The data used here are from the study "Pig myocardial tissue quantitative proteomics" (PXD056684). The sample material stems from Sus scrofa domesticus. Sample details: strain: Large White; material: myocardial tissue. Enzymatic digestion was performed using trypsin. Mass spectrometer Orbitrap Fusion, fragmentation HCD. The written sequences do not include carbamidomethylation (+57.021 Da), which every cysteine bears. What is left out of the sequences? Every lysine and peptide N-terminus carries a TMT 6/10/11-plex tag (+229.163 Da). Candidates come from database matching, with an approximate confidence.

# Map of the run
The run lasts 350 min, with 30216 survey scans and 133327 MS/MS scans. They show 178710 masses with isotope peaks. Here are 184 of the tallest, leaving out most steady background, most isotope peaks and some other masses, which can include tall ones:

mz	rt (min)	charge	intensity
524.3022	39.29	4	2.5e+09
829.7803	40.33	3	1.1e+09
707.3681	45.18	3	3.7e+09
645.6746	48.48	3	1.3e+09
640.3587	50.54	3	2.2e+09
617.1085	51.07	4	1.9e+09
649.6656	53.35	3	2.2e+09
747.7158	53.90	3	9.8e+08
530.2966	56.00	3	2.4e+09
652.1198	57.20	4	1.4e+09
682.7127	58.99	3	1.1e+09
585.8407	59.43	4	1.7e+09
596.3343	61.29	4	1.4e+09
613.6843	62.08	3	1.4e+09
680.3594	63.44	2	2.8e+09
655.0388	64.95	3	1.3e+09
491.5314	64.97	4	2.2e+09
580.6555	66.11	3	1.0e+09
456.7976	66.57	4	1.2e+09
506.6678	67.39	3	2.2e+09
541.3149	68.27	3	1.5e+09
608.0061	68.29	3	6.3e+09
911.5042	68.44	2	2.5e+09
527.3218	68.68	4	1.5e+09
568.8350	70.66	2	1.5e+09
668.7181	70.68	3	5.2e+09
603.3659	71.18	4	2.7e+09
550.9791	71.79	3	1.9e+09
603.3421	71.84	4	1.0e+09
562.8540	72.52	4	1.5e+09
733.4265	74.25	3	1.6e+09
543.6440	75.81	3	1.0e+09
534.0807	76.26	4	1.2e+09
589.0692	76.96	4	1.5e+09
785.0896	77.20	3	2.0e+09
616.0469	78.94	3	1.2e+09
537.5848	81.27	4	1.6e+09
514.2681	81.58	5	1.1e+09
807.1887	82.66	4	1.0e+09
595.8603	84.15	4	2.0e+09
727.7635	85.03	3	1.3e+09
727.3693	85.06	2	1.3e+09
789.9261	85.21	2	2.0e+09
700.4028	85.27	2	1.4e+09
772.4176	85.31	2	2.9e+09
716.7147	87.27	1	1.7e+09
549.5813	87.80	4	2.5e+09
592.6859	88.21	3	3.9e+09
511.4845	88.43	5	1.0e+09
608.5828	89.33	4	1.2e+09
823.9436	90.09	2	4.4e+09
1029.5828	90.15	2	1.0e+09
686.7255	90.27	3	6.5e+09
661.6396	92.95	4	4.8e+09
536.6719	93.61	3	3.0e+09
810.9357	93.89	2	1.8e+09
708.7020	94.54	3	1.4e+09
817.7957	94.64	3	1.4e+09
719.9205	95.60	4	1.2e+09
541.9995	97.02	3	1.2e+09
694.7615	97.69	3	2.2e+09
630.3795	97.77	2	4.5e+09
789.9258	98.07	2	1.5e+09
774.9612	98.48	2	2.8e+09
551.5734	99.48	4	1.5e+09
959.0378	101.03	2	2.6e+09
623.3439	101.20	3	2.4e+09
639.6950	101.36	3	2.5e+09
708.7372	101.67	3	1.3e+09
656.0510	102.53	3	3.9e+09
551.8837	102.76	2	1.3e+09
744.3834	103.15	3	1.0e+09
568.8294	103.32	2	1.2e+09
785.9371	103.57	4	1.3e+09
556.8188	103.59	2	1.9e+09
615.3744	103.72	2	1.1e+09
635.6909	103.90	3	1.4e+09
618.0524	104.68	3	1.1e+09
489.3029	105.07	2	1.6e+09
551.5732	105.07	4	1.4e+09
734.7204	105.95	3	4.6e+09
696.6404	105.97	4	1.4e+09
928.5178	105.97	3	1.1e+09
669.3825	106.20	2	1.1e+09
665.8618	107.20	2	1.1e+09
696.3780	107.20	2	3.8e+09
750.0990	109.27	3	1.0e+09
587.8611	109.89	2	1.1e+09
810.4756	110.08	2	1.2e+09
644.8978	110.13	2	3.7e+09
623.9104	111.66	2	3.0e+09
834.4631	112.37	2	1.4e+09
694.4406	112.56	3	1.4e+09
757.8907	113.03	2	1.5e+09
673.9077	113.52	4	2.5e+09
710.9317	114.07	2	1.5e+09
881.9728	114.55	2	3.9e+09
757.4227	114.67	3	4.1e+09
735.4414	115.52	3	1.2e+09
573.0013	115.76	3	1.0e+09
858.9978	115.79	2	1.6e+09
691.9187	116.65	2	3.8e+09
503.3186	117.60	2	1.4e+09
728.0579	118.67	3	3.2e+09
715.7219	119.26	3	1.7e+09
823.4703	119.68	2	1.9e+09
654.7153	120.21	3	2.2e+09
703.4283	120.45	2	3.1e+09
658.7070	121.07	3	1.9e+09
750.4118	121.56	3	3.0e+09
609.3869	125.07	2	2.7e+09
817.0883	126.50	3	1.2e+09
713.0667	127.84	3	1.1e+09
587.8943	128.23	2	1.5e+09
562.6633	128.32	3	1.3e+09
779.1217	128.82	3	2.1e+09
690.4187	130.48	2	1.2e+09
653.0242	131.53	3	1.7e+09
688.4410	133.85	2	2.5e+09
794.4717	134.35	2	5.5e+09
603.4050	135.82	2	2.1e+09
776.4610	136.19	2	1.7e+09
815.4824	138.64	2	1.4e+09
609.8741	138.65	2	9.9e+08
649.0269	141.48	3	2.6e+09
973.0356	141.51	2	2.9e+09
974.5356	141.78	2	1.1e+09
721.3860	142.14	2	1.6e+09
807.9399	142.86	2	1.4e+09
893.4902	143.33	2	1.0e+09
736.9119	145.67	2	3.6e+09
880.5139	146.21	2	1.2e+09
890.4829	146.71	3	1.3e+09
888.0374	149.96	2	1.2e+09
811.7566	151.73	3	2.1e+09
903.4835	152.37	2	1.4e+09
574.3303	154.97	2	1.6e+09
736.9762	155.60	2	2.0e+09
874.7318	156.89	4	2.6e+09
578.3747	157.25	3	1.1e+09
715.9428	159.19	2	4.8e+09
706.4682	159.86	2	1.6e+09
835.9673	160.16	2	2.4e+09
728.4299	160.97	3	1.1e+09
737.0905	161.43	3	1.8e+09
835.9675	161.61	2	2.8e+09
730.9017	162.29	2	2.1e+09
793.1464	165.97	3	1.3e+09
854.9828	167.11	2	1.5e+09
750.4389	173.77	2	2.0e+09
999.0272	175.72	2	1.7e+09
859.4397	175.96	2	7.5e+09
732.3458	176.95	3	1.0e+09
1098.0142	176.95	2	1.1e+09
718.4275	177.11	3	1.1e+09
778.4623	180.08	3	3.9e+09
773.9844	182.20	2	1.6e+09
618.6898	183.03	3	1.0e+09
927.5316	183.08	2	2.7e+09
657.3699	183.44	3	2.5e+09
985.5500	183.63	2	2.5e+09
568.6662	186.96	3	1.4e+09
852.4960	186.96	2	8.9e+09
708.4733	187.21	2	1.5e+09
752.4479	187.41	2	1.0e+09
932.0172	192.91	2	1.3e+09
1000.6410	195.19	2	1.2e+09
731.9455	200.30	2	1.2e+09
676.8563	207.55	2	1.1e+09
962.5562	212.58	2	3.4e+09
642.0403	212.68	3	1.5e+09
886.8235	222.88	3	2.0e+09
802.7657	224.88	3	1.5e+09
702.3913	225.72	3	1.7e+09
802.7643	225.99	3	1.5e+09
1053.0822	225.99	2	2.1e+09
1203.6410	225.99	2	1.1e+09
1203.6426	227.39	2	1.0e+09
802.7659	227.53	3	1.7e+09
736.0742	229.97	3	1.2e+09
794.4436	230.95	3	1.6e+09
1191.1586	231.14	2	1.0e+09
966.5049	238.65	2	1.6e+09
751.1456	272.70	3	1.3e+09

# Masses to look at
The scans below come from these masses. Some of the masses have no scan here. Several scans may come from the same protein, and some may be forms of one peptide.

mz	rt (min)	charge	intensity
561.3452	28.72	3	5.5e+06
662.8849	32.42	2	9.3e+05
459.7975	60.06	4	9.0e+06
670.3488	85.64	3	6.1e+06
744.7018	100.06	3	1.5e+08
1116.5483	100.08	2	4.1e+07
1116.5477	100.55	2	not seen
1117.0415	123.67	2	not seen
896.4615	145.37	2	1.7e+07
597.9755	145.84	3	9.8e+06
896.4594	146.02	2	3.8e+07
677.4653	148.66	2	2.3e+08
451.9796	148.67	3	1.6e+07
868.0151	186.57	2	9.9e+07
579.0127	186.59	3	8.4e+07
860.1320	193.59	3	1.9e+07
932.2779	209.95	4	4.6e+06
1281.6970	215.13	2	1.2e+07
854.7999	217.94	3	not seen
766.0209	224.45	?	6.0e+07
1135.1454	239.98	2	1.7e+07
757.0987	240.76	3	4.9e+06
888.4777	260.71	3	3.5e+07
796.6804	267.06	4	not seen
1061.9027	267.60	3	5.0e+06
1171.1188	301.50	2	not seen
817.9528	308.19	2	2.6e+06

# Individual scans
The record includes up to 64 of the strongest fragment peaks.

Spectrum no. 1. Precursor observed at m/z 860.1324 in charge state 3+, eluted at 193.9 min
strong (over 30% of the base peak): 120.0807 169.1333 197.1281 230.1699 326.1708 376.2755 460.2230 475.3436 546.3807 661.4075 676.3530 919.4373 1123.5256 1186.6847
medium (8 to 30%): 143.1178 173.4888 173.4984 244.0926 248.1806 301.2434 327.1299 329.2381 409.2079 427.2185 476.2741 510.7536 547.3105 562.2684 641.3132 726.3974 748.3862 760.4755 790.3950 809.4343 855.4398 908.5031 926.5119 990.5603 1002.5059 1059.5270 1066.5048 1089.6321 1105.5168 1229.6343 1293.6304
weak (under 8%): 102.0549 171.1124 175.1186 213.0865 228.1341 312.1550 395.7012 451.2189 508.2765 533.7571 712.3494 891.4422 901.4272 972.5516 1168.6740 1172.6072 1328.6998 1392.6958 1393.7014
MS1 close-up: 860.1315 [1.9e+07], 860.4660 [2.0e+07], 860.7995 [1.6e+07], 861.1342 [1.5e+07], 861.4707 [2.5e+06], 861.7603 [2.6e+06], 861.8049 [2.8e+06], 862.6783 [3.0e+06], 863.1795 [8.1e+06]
Labelled peaks: imm E (102.0549), imm F (120.0807), int GI-CO (143.1178), int VP-CO (169.1333), int GI (171.1124), int VP (197.1281), int GIG (228.1341), cleaved tag (230.1699), int EN (244.0926), a1 (301.2434), int PVE (326.1708), b1 (329.2381), y1 (376.2755), int PVET (427.2185), y2 (475.3436), b2 (476.2741), y3 (546.3807), b3 (547.3105), int PVETVD (641.3132), y4 (661.4075), b4 (676.3530), b5-CH4SO (726.3974), y5 (760.4755), b5 (790.3950), b6-CH4SO (855.4398), a6 (891.4422), b6-H2O (901.4272), b6 (919.4373), y7-H2O (972.5516), y7 (990.5603), b7-CH4SO (1002.5059), b8-CH4SO (1059.5270), b7 (1066.5048), y8 (1089.6321), b8-H2O (1105.5168), b8 (1123.5256), y9-H2O (1168.6740), b9-CH4SO (1172.6072), y9 (1186.6847), b10-CH4SO (1229.6343), b10 (1293.6304), b11-CH4SO (1328.6998), b11 (1392.6958), b11 13C (1393.7014)
Proposed sequence: VM(ox)AENEFGIGVPVETVDAVK, confident
From: Titin (A0A8D1CN76)

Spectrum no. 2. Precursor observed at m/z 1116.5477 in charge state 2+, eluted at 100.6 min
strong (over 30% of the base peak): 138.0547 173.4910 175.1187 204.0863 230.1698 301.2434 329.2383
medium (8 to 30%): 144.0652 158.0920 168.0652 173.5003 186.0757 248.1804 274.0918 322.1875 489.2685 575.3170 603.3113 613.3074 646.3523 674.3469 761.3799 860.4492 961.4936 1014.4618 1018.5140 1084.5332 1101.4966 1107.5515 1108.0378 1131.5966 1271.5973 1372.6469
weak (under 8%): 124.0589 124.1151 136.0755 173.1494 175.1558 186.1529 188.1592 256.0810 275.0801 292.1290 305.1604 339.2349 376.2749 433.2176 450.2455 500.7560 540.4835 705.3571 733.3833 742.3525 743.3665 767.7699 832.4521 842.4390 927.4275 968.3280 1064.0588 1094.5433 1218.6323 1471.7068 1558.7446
Labelled peaks: imm Y (136.0755), y1-NH3 (158.0920), y1 (175.1187), cleaved tag (230.1698), int CN (275.0801), int YQ (292.1290), a1 (301.2434), y2-NH3 (305.1604), y2 (322.1875), b1 (329.2383), y3-NH3 (433.2176), y3 (450.2455), b2 (489.2685), a3 (575.3170), b3 (603.3113), y4 (613.3074), a4 (646.3523), b4 (674.3469), a5 (733.3833), y5 (742.3525), b5-H2O (743.3665), b5 (761.3799), a6 (832.4521), b6-H2O (842.4390), b6 (860.4492), y7 (927.4275), b7 (961.4936), y8 (1014.4618), b8 (1018.5140), y9 (1101.4966), parent-H2O^2 (1107.5515), parent-NH3^2 (1108.0378), b9 (1131.5966), b10 (1218.6323), y11 (1271.5973), y12 (1372.6469), y13 (1471.7068), y14 (1558.7446)
Proposed sequence: VCNASVTGLSSGQEYQFR, confident
From: Titin (A0A8D1CN76)

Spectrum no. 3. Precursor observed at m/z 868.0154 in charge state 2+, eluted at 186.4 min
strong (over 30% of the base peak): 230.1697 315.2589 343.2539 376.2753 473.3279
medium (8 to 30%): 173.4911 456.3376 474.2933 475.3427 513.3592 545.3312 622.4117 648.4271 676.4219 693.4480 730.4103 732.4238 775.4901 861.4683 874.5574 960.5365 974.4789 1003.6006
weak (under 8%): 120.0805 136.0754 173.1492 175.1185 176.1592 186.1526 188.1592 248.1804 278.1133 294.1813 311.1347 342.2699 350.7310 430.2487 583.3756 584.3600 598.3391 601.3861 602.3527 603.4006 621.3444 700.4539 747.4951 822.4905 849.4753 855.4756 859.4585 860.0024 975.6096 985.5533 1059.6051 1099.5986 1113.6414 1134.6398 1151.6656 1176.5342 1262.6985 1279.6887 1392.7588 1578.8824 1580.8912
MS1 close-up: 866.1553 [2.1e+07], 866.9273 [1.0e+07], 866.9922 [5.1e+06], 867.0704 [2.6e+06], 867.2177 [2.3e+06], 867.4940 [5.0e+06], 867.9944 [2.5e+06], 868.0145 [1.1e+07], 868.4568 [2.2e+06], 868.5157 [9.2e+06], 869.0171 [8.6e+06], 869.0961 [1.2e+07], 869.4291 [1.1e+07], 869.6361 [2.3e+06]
Labelled peaks: imm Y (136.0754), cleaved tag (230.1697), a1 (315.2589), b1 (343.2539), y1 (376.2753), b2 (456.3376), y2 (473.3279), b3 (513.3592), y3-H2O (583.3756), y3-NH3 (584.3600), y3 (601.3861), a4 (648.4271), b4 (676.4219), y4 (732.4238), a5 (747.4951), b5 (775.4901), y5 (861.4683), b6 (874.5574), y6 (960.5365), a7 (975.6096), b7 (1003.6006), y7 (1059.6051), b8 (1134.6398), b9 (1262.6985), y9 (1279.6887)
Proposed sequence: ILGYVVEMQPK, confident
From: Titin (A0A8D1CN76)

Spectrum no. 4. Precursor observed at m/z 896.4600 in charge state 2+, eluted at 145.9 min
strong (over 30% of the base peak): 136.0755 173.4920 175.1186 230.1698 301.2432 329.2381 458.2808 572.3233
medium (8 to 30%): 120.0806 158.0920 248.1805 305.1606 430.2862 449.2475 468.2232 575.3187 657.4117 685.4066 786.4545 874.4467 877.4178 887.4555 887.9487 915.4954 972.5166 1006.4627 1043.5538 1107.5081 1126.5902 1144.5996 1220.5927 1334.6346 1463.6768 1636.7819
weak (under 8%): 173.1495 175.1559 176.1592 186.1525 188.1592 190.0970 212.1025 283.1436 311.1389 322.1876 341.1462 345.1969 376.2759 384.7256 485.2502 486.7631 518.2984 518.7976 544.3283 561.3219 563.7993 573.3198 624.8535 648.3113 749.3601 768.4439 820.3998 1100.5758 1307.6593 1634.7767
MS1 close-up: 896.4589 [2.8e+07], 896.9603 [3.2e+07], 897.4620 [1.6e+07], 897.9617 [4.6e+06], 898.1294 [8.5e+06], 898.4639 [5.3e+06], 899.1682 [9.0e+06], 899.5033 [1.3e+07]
Labelled peaks: imm F (120.0806), imm Y (136.0755), y1-NH3 (158.0920), y1 (175.1186), cleaved tag (230.1698), int YF-CO (283.1436), a1 (301.2432), y2-NH3 (305.1606), int YF (311.1389), y2 (322.1876), b1 (329.2381), a2 (430.2862), b2 (458.2808), y3-NH3 (468.2232), y3 (485.2502), a3 (544.3283), b3 (572.3233), y4 (648.3113), a4 (657.4117), b4 (685.4066), y5 (749.3601), b5-H2O (768.4439), b5 (786.4545), y6 (820.3998), y7 (877.4178), parent-H2O^2 (887.4555), parent-NH3^2 (887.9487), b6 (915.4954), b7 (972.5166), y8 (1006.4627), b8 (1043.5538), y9 (1107.5081), b9-H2O (1126.5902), b9 (1144.5996), y10 (1220.5927), b10 (1307.6593), y11 (1334.6346), y12 (1463.6768)
Proposed sequence: VENLTEGATYYFR, confident
From: Titin (A0A8D1CN76)

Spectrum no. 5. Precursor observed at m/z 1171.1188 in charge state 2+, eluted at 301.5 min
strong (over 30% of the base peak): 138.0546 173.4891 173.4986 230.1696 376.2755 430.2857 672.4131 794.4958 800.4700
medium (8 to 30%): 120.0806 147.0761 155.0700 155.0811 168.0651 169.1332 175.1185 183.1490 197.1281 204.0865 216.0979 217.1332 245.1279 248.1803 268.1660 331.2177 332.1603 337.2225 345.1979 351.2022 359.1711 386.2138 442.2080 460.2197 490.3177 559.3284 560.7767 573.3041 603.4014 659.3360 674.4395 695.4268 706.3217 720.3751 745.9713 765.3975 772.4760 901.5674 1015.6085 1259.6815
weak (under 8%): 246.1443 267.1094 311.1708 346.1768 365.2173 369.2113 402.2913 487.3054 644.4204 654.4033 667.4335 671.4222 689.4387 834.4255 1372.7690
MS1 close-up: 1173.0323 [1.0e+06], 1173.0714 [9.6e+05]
Labelled peaks: imm F (120.0806), y1 (147.0761), cleaved tag (230.1696), y2 (246.1443), int PSF (332.1603), b1 (345.1979), int PFN (359.1711), a2 (430.2857), int QPSF (460.2197), b3 (559.3284), int PSFQL (573.3041), a4 (644.4204), b4-H2O (654.4033), b4 (672.4131), a5 (772.4760), b5 (800.4700), b9 (1259.6815), b10 (1372.7690)
Proposed sequence: DLTIQPSFQLPFNTYTVQ, likely
From: Titin (A0A8D1CN76), if the peptide is right

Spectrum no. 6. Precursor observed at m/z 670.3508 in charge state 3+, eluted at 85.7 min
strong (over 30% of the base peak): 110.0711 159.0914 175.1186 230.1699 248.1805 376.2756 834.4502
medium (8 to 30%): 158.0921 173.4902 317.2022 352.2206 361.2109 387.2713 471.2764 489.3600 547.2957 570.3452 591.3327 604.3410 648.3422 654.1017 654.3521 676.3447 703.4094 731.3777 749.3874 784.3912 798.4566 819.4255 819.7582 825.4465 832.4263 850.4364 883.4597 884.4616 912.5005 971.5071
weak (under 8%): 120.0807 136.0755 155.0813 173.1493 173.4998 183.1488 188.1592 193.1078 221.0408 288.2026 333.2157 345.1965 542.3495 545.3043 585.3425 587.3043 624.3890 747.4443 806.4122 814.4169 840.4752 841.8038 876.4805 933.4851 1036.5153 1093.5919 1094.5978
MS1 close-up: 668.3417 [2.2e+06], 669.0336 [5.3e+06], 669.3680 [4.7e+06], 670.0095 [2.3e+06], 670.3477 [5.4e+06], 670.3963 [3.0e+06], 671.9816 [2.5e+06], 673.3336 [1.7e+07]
Labelled peaks: imm H (110.0711), y1-NH3 (158.0921), imm W (159.0914), y1 (175.1186), cleaved tag (230.1699), a1 (317.2022), b1 (345.1965), b3 (547.2957), y6 (604.3410), b4 (648.3422), y7 (703.4094), b5-H2O (731.3777), b5 (749.3874), b6-H2O (832.4263), y8 (834.4502), b6 (850.4364), y9 (971.5071), b7 (1036.5153)
Proposed sequence: DTTTTTWHMVSATVAR picked at isotope +2, probable
From: Titin (A0A8D1CN76)

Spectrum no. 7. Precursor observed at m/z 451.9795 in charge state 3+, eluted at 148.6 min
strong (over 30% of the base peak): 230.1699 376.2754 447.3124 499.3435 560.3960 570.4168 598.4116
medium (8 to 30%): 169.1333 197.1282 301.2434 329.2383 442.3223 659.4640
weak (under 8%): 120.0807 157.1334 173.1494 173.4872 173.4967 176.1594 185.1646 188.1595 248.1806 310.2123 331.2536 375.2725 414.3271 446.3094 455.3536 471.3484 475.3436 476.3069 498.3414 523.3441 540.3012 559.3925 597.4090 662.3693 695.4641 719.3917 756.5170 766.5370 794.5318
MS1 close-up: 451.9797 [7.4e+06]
Labelled peaks: int VP-CO (169.1333), int VP (197.1282), cleaved tag (230.1699), a1 (301.2434), int PVI (310.2123), b1 (329.2383), y1 (376.2754), a2 (414.3271), b2 (442.3223), y2 (447.3124), a3 (471.3484), b3 (499.3435), y3 (560.3960), a4 (570.4168), b4 (598.4116), y4 (659.4640), b5 (695.4641), y5 (756.5170), a6 (766.5370), b6 (794.5318)
Proposed sequence: VLGVPVIAK, confident
From: Titin (A0A8D1CN76)

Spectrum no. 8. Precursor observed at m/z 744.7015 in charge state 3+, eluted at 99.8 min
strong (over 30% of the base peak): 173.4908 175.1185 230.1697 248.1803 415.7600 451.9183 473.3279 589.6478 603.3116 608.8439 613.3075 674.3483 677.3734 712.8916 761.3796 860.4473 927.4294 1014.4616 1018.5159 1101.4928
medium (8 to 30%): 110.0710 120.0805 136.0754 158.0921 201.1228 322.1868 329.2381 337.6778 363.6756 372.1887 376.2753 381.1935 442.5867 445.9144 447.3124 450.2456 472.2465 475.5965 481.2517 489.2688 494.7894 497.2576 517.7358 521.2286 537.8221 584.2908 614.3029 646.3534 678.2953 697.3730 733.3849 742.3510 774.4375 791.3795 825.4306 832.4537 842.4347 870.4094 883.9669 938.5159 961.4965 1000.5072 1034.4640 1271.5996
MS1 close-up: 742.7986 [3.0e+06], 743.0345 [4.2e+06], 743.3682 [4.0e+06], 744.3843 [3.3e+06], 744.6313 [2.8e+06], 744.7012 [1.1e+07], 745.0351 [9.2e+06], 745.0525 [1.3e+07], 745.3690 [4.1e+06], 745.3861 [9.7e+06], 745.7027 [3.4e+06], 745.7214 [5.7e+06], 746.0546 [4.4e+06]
The same neutral mass as scan 2, in a different charge state. Shared peaks include scan 2's y2, y3, y4, y5, y7, y8, y9 and y11.
Labelled peaks: imm F (120.0805), imm Y (136.0754), y1-NH3 (158.0921), y1 (175.1185), int VT (201.1228), cleaved tag (230.1697), y2 (322.1868), b1 (329.2381), int NASV (372.1887), y3 (450.2456), b2 (489.2688), b3 (603.3116), y4 (613.3075), a4 (646.3534), b4 (674.3483), a5 (733.3849), y5 (742.3510), b5 (761.3796), a6 (832.4537), b6-H2O (842.4347), b6 (860.4473), y6 (870.4094), y7 (927.4294), b7 (961.4965), b8-H2O (1000.5072), y8 (1014.4616), b8 (1018.5159), y9 (1101.4928), y11 (1271.5996)
Proposed sequence: VCNASVTGLSSGQEYQFR, confident
From: Titin (A0A8D1CN76)
Another precursor seems to contribute: M(ox)EGDLNEMEIQLSHANR/3 at m/z 744.69, with y4 (497.2576), y5 (584.2908), b4 (678.2953), y6 (697.3730), b5 (791.3795), y7 (825.4306), y8 (938.5159), b7 (1034.4640)

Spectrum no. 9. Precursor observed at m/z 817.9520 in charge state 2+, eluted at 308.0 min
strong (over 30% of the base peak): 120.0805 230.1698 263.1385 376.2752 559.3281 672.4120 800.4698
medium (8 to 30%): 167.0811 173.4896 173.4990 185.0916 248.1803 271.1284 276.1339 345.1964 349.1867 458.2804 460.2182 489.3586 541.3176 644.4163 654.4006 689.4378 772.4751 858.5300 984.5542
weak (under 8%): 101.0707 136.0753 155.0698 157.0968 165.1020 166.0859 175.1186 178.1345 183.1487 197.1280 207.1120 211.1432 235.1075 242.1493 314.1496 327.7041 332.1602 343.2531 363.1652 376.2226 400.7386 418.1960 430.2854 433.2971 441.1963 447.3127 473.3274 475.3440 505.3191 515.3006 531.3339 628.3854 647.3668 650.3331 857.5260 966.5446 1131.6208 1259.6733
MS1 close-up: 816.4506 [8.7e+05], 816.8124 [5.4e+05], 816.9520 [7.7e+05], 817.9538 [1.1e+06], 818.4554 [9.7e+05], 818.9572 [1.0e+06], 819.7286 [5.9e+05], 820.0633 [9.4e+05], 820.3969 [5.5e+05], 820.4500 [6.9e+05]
Labelled peaks: imm Q (101.0707), imm F (120.0805), int PS-CO (157.0968), y1 (166.0859), int PS-H2O (167.0811), int LP-CO (183.1487), int PS (185.0916), int SF-CO (207.1120), int LP (211.1432), cleaved tag (230.1698), int SF (235.1075), int IQ (242.1493), y2 (263.1385), int FQ (276.1339), int PSF-H2O (314.1496), int PSF (332.1602), b1 (345.1964), int SFQ (363.1652), y3 (376.2226), a2 (430.2854), b2 (458.2804), int QPSF (460.2182), a3 (531.3339), b3-H2O (541.3176), b3 (559.3281), a4 (644.4163), b4-H2O (654.4006), b4 (672.4120), a5 (772.4751), b5 (800.4698), b7-H2O (966.5446), b7 (984.5542), b8 (1131.6208), b9 (1259.6733)
Proposed sequence: DLTIQPSFQLPF, confident
From: Titin (A0A8D1CN76)

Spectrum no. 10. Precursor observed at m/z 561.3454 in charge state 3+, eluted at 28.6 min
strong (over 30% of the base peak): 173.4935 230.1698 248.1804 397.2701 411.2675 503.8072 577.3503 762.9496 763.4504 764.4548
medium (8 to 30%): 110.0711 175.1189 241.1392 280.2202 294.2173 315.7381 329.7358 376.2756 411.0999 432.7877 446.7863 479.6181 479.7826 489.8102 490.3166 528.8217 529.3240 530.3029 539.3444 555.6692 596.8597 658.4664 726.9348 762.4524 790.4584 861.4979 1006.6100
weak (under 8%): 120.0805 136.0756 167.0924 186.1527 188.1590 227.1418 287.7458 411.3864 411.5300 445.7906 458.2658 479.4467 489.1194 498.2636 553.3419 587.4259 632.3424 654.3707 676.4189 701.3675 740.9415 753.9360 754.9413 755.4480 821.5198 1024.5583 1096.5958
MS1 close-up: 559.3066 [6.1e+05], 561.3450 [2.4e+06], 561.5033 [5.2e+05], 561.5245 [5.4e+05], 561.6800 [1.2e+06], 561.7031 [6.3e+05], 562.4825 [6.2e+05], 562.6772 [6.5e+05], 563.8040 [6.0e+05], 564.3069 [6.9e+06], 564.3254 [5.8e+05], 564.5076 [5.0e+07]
Labelled peaks: imm Y (136.0756), cleaved tag (230.1698), b1^2 (294.2173), b2^2 (329.7358), y1 (376.2756), b3^2 (411.2675), b4^2 (446.7863), y2 (490.3166), b5^2 (503.8072), b6^2 (553.3419), parent-NH3^3 (555.6692), y3 (577.3503), b1 (587.4259), b7^2 (596.8597), b2 (658.4664), y4 (676.4189), y5 (790.4584), b3 (821.5198), y6 (861.4979), b5 (1006.6100), y7 (1024.5583)
Proposed sequence: KAYANVSNK, confident
From: Titin (A0A8D1CN76)

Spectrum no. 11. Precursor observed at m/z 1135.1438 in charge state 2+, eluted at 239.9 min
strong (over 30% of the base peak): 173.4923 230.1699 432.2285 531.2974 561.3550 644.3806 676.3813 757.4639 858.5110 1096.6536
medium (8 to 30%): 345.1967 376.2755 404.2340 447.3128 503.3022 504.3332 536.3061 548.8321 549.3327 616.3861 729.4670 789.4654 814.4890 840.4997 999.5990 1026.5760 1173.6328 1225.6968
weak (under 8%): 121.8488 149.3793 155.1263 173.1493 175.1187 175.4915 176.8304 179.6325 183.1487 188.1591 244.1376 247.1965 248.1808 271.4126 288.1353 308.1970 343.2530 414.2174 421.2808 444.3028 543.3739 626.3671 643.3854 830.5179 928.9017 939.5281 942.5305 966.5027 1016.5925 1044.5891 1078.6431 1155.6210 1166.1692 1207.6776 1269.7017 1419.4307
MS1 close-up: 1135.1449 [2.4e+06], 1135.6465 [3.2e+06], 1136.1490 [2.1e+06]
Labelled peaks: cleaved tag (230.1699), int TW (288.1353), int PPI (308.1970), b1 (345.1967), y1 (376.2755), a2 (404.2340), b2-H2O (414.2174), int PPII (421.2808), b2 (432.2285), y2 (447.3128), a3 (503.3022), y3 (504.3332), b3 (531.2974), int PPIID (536.3061), y9^2 (548.8321), y4 (561.3550), a4 (616.3861), b4-H2O (626.3671), b4 (644.3806), y5 (676.3813), a5 (729.4670), b5 (757.4639), y6 (789.4654), a6 (830.5179), b6-H2O (840.4997), b6 (858.5110), y8 (999.5990), a7 (1016.5925), b7-H2O (1026.5760), b7 (1044.5891), y9-H2O (1078.6431), y9 (1096.6536), b8-H2O (1155.6210), b8 (1173.6328), y10-H2O (1207.6776), y10 (1225.6968)
Proposed sequence: DSVLLTWEPPIIDGGAK, confident
From: Titin (A0A8D1CN76)

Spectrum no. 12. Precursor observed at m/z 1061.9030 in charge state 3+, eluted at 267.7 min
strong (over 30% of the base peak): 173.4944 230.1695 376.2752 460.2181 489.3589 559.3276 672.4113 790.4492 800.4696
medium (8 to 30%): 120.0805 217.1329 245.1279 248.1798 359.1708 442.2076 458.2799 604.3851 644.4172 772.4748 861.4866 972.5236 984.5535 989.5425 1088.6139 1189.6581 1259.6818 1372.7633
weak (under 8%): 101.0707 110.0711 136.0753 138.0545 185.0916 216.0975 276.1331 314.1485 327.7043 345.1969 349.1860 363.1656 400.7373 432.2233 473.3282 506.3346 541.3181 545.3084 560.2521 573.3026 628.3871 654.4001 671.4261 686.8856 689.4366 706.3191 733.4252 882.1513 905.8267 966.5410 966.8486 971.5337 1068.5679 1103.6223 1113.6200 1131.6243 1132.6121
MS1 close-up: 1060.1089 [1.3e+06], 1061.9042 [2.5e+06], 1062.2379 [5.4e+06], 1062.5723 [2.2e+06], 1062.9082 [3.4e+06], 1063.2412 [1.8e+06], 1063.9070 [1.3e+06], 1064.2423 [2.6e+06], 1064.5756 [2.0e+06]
Relative to scan 9, the neutral mass is about 1548.80 Da heavier. Shared peaks include that scan's b1, b2, b3, b4, b5, b7, b8 and b9.
Labelled peaks: imm Q (101.0707), imm F (120.0805), imm Y (136.0753), int PS (185.0916), int NT (216.0975), int PF-CO (217.1329), cleaved tag (230.1695), int PF (245.1279), int FQ (276.1331), b1 (345.1969), int PFN (359.1708), int SFQ (363.1656), y1 (376.2752), b2 (458.2799), int QPSF (460.2181), y2 (489.3589), b3-H2O (541.3181), b3 (559.3276), int PSFQL (573.3026), y3 (604.3851), a4 (644.4172), b4-H2O (654.4001), b4 (672.4113), y4 (733.4252), a5 (772.4748), y5 (790.4492), b5 (800.4696), y6 (861.4866), b7-H2O (966.5410), y7-H2O (971.5337), y7-NH3 (972.5236), b7 (984.5535), y7 (989.5425), y8 (1088.6139), a8 (1103.6223), b8-H2O (1113.6200), b8 (1131.6243), y9 (1189.6581), b9 (1259.6818), b10 (1372.7633)
Proposed sequence: DLTIQPSFQLPFNTYTVQAGEDLK, confident
From: Titin (A0A8D1CN76)

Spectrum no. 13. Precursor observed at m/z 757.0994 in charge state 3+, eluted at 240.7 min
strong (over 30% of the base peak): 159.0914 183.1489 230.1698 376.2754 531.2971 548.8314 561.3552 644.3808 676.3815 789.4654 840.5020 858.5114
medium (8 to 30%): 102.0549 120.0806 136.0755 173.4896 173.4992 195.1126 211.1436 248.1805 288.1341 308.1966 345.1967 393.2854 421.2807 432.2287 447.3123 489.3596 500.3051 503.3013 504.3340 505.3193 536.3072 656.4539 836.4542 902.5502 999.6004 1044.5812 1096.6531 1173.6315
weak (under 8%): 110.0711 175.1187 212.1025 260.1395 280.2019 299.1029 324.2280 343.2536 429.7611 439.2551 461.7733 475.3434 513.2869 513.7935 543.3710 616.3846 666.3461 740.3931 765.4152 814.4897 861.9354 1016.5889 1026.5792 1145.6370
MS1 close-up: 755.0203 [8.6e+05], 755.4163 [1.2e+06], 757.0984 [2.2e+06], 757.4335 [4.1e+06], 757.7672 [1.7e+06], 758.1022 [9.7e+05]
Same neutral mass as scan 11, in a different charge state. Shared peaks include that scan's y2, y3, y4, y5, y6, y8, y9 and y9^2.
Labelled peaks: imm E (102.0549), imm W (159.0914), int PI-CO (183.1489), int PP (195.1126), int PI (211.1436), cleaved tag (230.1698), int TW-CO (260.1395), int TW (288.1341), int PPI (308.1966), int PII (324.2280), b1 (345.1967), y1 (376.2754), int PPII (421.2807), b2 (432.2287), int PIID (439.2551), y2 (447.3123), y8^2 (500.3051), a3 (503.3013), y3 (504.3340), b3-H2O (513.2869), b3 (531.2971), int PPIID (536.3072), y9^2 (548.8314), y4 (561.3552), a4 (616.3846), b4 (644.3808), y5 (676.3815), y6 (789.4654), b6-H2O (840.5020), b6 (858.5114), y7 (902.5502), y8 (999.6004), b7-H2O (1026.5792), y9 (1096.6531), a8 (1145.6370), b8 (1173.6315)
Proposed sequence: DSVLLTWEPPIIDGGAK, confident
From: Titin (A0A8D1CN76)

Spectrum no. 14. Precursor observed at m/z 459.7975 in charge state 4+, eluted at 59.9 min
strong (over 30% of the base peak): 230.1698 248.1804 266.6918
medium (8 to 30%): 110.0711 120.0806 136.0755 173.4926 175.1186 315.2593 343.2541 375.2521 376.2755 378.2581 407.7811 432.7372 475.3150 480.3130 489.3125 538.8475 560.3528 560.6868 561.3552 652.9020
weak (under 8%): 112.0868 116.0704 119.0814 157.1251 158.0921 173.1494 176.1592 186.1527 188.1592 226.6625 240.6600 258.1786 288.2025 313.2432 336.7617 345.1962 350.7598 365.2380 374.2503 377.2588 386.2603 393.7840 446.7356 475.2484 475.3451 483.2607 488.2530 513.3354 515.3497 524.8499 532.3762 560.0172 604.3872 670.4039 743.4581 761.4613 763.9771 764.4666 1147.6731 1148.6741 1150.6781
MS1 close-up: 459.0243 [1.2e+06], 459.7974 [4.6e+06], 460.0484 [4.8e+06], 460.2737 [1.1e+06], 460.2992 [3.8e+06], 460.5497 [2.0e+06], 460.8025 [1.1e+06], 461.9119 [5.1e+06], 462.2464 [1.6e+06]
Labelled peaks: imm R-NH3 (112.0868), imm Y (136.0755), y1-NH3 (158.0921), y1 (175.1186), cleaved tag (230.1698), y2-NH3^2 (258.1786), y2^2 (266.6918), a1 (315.2593), b1 (343.2541), b2^2 (350.7598), b3^2 (407.7811), b4^2 (489.3125), y2-NH3 (515.3497), y2 (532.3762), b5^2 (538.8475), b7^2 (652.9020), y4-NH3 (743.4581)
Proposed sequence: IKNYVIDKR, confident
From: Titin (A0A8D1CN76)

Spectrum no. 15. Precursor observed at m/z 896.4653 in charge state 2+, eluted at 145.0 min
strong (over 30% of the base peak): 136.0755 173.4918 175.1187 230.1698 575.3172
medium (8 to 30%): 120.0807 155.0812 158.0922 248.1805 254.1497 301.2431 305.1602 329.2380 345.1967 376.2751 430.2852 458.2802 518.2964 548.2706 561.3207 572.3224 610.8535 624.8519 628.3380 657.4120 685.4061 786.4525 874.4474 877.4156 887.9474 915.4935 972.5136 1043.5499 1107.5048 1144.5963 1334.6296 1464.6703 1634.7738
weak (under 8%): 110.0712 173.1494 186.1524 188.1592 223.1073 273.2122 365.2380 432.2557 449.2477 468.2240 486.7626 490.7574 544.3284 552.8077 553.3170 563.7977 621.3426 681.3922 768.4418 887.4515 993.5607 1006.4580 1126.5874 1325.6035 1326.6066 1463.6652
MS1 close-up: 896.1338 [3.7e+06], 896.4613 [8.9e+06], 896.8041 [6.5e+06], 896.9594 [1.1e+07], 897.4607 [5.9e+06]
The same precursor as scan 4. Recurring here: that scan's b8, b9, y1, y7, y8, y9, y11 and y12.
Labelled peaks: imm F (120.0807), imm Y (136.0755), y1-NH3 (158.0922), y1 (175.1187), cleaved tag (230.1698), a1 (301.2431), y2-NH3 (305.1602), b1 (329.2380), a2 (430.2852), b2 (458.2802), y3-NH3 (468.2240), a3 (544.3284), b3 (572.3224), a4 (657.4120), b4 (685.4061), b5-H2O (768.4418), b5 (786.4525), y7 (877.4156), parent-H2O^2 (887.4515), parent-NH3^2 (887.9474), b6 (915.4935), b7 (972.5136), y8 (1006.4580), b8 (1043.5499), y9 (1107.5048), b9-H2O (1126.5874), b9 (1144.5963), y11 (1334.6296), y12 (1463.6652), y12 13C (1464.6703)
Proposed sequence: VENLTEGATYYFR, probable
From: Titin (A0A8D1CN76)

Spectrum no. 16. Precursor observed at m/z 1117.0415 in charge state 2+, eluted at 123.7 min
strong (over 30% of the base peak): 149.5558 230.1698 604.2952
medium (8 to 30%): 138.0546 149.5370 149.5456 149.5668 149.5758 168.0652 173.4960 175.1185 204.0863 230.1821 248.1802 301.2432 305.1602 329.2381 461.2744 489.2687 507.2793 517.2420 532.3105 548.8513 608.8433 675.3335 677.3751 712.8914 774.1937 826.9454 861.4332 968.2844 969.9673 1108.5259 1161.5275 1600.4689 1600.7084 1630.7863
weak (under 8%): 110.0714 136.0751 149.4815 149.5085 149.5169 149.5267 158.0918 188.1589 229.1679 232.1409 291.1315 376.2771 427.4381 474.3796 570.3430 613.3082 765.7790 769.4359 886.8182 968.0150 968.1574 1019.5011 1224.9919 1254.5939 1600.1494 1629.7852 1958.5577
Compared with scan 8, the neutral mass is about 0.99 Da heavier. The peaks in common include scan 8's b1, b2, y1 and y4. Shifted by that mass: scan 8's b3 to 604.2952, b4 to 675.3335, b6 to 861.4332, b8 to 1019.5011.
Labelled peaks: imm Y (136.0751), y1-NH3 (158.0918), y1 (175.1185), cleaved tag (230.1698), a1 (301.2432), y2-NH3 (305.1602), b1 (329.2381), a2 (461.2744), b2 (489.2687), b3 (604.2952), y4 (613.3082), b4 (675.3335), b6 (861.4332), b8 (1019.5011), parent-NH3^2 (1108.5259), y15 (1629.7852), y15 13C (1630.7863)
Proposed sequence: VCN(deam)ASVTGLSSGQEYQFR, probable
From: Titin (A0A8D1CN76)

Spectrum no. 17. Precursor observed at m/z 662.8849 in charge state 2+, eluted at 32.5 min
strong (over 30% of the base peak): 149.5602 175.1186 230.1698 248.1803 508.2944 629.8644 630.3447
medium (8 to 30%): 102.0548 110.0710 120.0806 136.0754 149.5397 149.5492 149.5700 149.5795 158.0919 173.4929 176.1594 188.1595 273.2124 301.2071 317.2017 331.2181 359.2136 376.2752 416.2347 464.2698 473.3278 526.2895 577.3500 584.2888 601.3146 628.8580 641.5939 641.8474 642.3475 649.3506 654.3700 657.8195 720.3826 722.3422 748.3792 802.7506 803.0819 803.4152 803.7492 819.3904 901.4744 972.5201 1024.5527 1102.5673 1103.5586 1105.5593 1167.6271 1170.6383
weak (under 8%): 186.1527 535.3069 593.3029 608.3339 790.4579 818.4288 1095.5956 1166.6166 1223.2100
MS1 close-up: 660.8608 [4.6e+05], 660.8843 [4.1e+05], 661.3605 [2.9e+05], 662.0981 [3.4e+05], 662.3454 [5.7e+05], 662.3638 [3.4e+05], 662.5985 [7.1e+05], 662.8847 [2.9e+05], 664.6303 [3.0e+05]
Compared with scan 10, the neutral mass is about 357.26 Da lighter. Shared peaks include scan 10's y1, y3, y5 and y7. Shifted by that mass: scan 10's b2 to 301.2071 (b1 here), b3 to 464.2698 (b2 here), b5 to 649.3506 (b4 here).
Labelled peaks: imm Y (136.0754), cleaved tag (230.1698), a1 (273.2124), b1 (301.2071), y1 (376.2752), b2 (464.2698), b3 (535.3069), y3 (577.3500), b4 (649.3506), parent-NH3^2 (654.3700), y5 (790.4579), b6-NH3 (818.4288), y7 (1024.5527)
Proposed sequence: AYANVSNK, probable
From: Titin (A0A8D1CN76)

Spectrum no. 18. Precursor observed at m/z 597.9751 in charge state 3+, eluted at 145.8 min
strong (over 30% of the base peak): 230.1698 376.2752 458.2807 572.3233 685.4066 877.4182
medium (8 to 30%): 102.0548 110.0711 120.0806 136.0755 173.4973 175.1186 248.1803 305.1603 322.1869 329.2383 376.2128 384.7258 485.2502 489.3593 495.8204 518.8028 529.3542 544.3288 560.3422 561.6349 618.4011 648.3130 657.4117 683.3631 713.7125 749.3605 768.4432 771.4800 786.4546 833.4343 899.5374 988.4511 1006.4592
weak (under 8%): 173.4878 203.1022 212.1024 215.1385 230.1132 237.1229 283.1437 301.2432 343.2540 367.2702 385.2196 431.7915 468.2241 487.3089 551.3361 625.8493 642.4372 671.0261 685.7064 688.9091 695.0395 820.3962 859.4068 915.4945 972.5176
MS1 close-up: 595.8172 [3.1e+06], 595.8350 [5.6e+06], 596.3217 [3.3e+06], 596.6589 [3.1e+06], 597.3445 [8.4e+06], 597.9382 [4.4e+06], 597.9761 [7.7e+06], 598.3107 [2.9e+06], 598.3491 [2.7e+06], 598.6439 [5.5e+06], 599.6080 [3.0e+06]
Same neutral mass as scan 4, in a different charge state and at about the same time. Shared peaks include scan 4's y1, y2, y3, y4, y5, y6, y7 and y8.
Labelled peaks: imm E (102.0548), imm F (120.0806), imm Y (136.0755), y1 (175.1186), int GAT-H2O (212.1024), int LT (215.1385), int GAT (230.1132), cleaved tag (230.1698), a1 (301.2432), y2-NH3 (305.1603), y2 (322.1869), b1 (329.2383), b2 (458.2807), y3-NH3 (468.2241), y3 (485.2502), a3 (544.3288), b3 (572.3233), y4 (648.3130), a4 (657.4117), b4 (685.4066), y5 (749.3605), b5-H2O (768.4432), b5 (786.4546), y6 (820.3962), y7-H2O (859.4068), y7 (877.4182), b6 (915.4945), b7 (972.5176), y8-H2O (988.4511), y8 (1006.4592)
Proposed sequence: VENLTEGATYYFR, confident
From: Titin (A0A8D1CN76)

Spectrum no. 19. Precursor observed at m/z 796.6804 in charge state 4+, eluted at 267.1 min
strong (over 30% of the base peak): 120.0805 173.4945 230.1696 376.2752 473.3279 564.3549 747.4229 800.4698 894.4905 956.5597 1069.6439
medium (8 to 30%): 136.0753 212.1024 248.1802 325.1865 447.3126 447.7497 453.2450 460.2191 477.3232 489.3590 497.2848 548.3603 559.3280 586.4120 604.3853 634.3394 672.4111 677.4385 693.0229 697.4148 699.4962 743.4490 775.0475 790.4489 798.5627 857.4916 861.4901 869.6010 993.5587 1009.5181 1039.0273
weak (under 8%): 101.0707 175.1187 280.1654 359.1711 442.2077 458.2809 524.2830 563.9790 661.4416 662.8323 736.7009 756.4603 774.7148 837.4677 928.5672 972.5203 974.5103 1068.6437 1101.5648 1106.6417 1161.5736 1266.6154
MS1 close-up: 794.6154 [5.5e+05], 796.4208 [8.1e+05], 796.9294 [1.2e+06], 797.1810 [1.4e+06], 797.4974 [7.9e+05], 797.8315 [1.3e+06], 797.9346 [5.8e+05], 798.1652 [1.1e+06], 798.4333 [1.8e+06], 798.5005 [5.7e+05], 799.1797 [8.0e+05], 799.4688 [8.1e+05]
Same neutral mass as scan 12, at another charge. The peaks in common include scan 12's b3, b4, b5, y1, y2, y3, y5 and y6.
Labelled peaks: imm Q (101.0707), imm F (120.0805), imm Y (136.0753), cleaved tag (230.1696), int PFN (359.1711), y1 (376.2752), b2 (458.2809), int QPSF (460.2191), y2 (489.3590), b3 (559.3280), y3 (604.3853), b4 (672.4111), y5 (790.4489), b5 (800.4698), y6 (861.4901), y7-NH3 (972.5203)
Proposed sequence: DLTIQPSFQLPFNTYTVQAGEDLK, probable
From: Titin (A0A8D1CN76)
Another precursor seems to contribute: VTIAQGGVLPNIQAVLLPK/3 at m/z 797.17, with y2 (473.3279), y3 (586.4120), y4 (699.4962), y5 (798.5627), y6 (869.6010)

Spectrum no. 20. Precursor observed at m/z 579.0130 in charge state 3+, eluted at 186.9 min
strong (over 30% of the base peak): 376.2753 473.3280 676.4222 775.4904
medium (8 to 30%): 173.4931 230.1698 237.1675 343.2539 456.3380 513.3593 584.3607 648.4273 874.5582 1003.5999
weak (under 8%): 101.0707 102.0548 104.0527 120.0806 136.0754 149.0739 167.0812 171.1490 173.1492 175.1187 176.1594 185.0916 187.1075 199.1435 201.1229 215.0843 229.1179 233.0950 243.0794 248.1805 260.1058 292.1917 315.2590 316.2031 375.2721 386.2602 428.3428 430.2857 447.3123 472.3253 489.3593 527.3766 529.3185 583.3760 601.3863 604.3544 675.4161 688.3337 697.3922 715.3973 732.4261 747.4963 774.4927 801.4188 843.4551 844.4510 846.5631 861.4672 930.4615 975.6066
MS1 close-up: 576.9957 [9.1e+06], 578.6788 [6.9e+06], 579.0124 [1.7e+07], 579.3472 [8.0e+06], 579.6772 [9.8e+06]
Same neutral mass as scan 3, in a different charge state. Recurring here: that scan's b5, b6, b7, y1, y2, y3, y4 and y5.
Labelled peaks: imm Q (101.0707), imm E (102.0548), imm M (104.0527), imm Y (136.0754), int VV-CO (171.1490), int VV (199.1435), int VE-CO (201.1229), int VE (229.1179), cleaved tag (230.1698), y2^2 (237.1675), int MQ (260.1058), a1 (315.2590), b1 (343.2539), y1 (376.2753), a2 (428.3428), b2 (456.3380), y2 (473.3280), b3 (513.3593), y3-H2O (583.3760), y3-NH3 (584.3607), y3 (601.3863), a4 (648.4273), b4 (676.4222), y4-NH3 (715.3973), y4 (732.4261), a5 (747.4963), b5 (775.4904), y5-H2O (843.4551), a6 (846.5631), y5 (861.4672), b6 (874.5582), a7 (975.6066), b7 (1003.5999)
Proposed sequence: ILGYVVEMQPK, confident
From: Titin (A0A8D1CN76)

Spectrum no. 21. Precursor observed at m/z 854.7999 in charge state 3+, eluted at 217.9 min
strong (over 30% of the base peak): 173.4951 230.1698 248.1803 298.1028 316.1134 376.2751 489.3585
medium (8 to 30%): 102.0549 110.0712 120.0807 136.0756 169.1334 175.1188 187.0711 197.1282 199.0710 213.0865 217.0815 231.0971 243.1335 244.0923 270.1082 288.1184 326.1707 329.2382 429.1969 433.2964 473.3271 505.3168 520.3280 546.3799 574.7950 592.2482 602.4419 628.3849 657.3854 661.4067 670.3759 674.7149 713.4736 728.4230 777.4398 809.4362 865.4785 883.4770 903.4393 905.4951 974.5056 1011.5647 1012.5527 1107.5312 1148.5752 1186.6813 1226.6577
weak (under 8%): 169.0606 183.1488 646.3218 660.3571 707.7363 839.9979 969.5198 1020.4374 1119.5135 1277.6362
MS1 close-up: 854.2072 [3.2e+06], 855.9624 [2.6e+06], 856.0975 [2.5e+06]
Relative to scan 1, the neutral mass is about 16.00 Da lighter. The peaks in common include that scan's b1, y1, y3, y4 and y9. Moved by the same mass: scan 1's b4 to 660.3571, b6 to 903.4393, b8 to 1107.5312, b10 to 1277.6362.
Labelled peaks: imm E (102.0549), imm F (120.0807), cleaved tag (230.1698), int PVE (326.1707), b1 (329.2382), y1 (376.2751), y3 (546.3799), b4 (660.3571), y4 (661.4067), b6 (903.4393), b8 (1107.5312), y9 (1186.6813), b10 (1277.6362)
Proposed sequence: VMAENEFGIGVPVETVDAVK, probable
From: Titin (A0A8D1CN76)

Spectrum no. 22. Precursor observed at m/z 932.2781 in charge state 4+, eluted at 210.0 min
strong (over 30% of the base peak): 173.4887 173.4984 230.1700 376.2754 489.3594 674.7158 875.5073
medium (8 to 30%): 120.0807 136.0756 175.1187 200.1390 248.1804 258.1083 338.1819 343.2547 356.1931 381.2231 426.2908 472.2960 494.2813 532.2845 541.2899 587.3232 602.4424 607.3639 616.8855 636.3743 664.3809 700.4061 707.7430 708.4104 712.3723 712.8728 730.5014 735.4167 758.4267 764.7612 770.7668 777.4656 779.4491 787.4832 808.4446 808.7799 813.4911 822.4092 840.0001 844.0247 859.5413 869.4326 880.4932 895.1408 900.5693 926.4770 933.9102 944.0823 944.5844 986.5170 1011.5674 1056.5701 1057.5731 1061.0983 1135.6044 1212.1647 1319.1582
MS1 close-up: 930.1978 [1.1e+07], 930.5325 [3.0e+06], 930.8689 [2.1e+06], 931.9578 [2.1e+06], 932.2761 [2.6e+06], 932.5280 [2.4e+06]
Labelled peaks: imm Y (136.0756), y1 (175.1187), cleaved tag (230.1700), b2 (494.2813), b3 (607.3639), y10^2 (616.8855), b4 (708.4104), b5 (779.4491), y13^2 (787.4832), y14^2 (844.0247), y9 (875.5073), b6 (880.4932), y15^2 (900.5693), y16^2 (944.0823), y16^2 13C (944.5844)
Proposed sequence: YTITATNSAGTATENLSIIVLEKPGPPVGPVR picked at isotope +1, probable
From: Titin (A0A8D1CN76)

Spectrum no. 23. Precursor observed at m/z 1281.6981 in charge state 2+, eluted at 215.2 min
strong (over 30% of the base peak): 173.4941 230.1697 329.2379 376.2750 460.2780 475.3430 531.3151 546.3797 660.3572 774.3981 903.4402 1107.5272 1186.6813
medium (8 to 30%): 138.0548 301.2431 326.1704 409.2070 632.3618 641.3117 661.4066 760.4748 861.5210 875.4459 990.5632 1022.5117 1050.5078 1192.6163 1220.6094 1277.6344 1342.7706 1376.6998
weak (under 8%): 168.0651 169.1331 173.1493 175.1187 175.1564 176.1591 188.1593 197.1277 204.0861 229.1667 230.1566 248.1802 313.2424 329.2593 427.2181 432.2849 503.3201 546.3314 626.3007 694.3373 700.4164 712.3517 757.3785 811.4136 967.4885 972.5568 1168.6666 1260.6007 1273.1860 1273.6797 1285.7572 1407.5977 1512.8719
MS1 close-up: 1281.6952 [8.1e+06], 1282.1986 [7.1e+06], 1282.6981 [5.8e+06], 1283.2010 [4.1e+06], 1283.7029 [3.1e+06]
The same neutral mass as scan 21, at another charge, but 3 min earlier. Shared peaks include scan 21's b4, b6, b8, b10, y1, y3, y4 and y9.
Labelled peaks: int VP-CO (169.1331), int VP (197.1277), cleaved tag (230.1697), a1 (301.2431), int PVE (326.1704), b1 (329.2379), y1 (376.2750), int PVET (427.2181), a2 (432.2849), b2 (460.2780), y2 (475.3430), a3 (503.3201), b3 (531.3151), y3 (546.3797), a4 (632.3618), int PVETVD (641.3117), b4 (660.3572), y4 (661.4066), b5-NH3 (757.3785), y5 (760.4748), b5 (774.3981), y6 (861.5210), a6 (875.4459), b6 (903.4402), y7-H2O (972.5568), y7 (990.5632), a7 (1022.5117), b7 (1050.5078), b8 (1107.5272), y9-H2O (1168.6666), y9 (1186.6813), a9 (1192.6163), b9 (1220.6094), b10-NH3 (1260.6007), parent-NH3^2 (1273.1860), parent-NH3^2 13C (1273.6797), b10 (1277.6344), y10 (1285.7572), y11 (1342.7706), b11 (1376.6998), y13 (1512.8719)
Proposed sequence: VMAENEFGIGVPVETVDAVK, confident
From: Titin (A0A8D1CN76)

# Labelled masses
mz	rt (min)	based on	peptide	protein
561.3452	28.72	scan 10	KAYANVSNK	Titin (A0A8D1CN76)
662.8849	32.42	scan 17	AYANVSNK	Titin (A0A8D1CN76)
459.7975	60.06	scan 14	IKNYVIDKR	Titin (A0A8D1CN76)
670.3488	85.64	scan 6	DTTTTTWHMVSATVAR picked at isotope +2	Titin (A0A8D1CN76)
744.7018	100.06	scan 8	VCNASVTGLSSGQEYQFR	Titin (A0A8D1CN76)
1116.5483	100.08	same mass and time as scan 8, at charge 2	VCNASVTGLSSGQEYQFR	Titin (A0A8D1CN76)
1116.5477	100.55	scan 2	VCNASVTGLSSGQEYQFR	Titin (A0A8D1CN76)
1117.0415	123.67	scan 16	VCN(deam)ASVTGLSSGQEYQFR	Titin (A0A8D1CN76)
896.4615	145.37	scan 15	VENLTEGATYYFR	Titin (A0A8D1CN76)
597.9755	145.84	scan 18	VENLTEGATYYFR	Titin (A0A8D1CN76)
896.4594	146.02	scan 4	VENLTEGATYYFR	Titin (A0A8D1CN76)
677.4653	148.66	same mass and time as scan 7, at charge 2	VLGVPVIAK	Titin (A0A8D1CN76)
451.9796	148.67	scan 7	VLGVPVIAK	Titin (A0A8D1CN76)
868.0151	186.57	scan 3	ILGYVVEMQPK	Titin (A0A8D1CN76)
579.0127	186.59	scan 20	ILGYVVEMQPK	Titin (A0A8D1CN76)
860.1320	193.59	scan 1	VM(ox)AENEFGIGVPVETVDAVK	Titin (A0A8D1CN76)
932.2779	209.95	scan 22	YTITATNSAGTATENLSIIVLEKPGPPVGPVR picked at isotope +1	Titin (A0A8D1CN76)
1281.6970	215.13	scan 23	VMAENEFGIGVPVETVDAVK	Titin (A0A8D1CN76)
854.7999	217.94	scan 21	VMAENEFGIGVPVETVDAVK	Titin (A0A8D1CN76)
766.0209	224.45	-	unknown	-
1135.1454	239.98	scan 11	DSVLLTWEPPIIDGGAK	Titin (A0A8D1CN76)
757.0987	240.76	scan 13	DSVLLTWEPPIIDGGAK	Titin (A0A8D1CN76)
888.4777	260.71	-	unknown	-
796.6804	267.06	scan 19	DLTIQPSFQLPFNTYTVQAGEDLK	Titin (A0A8D1CN76)
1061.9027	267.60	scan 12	DLTIQPSFQLPFNTYTVQAGEDLK	Titin (A0A8D1CN76)
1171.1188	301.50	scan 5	DLTIQPSFQLPFNTYTVQ (uncertain)	Titin (A0A8D1CN76), if the peptide is right
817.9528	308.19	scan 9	DLTIQPSFQLPF	Titin (A0A8D1CN76)

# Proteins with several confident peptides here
- Scans 1, 2, 3, 4, 6, 7, 8, 9, 10, 11, 12, 13, 14, 15, 16, 17, 18, 19, 20, 21, 22 and 23: 13 peptides of Titin (A0A8D1CN76). These scans cover residues 17727-17752, 17757-17765, 17773-17805, 17841-17851, 17864-17881, 17895-17927, 17979-18010 and 18043-18058 of its 27023 residues. Scan 5 may belong here too.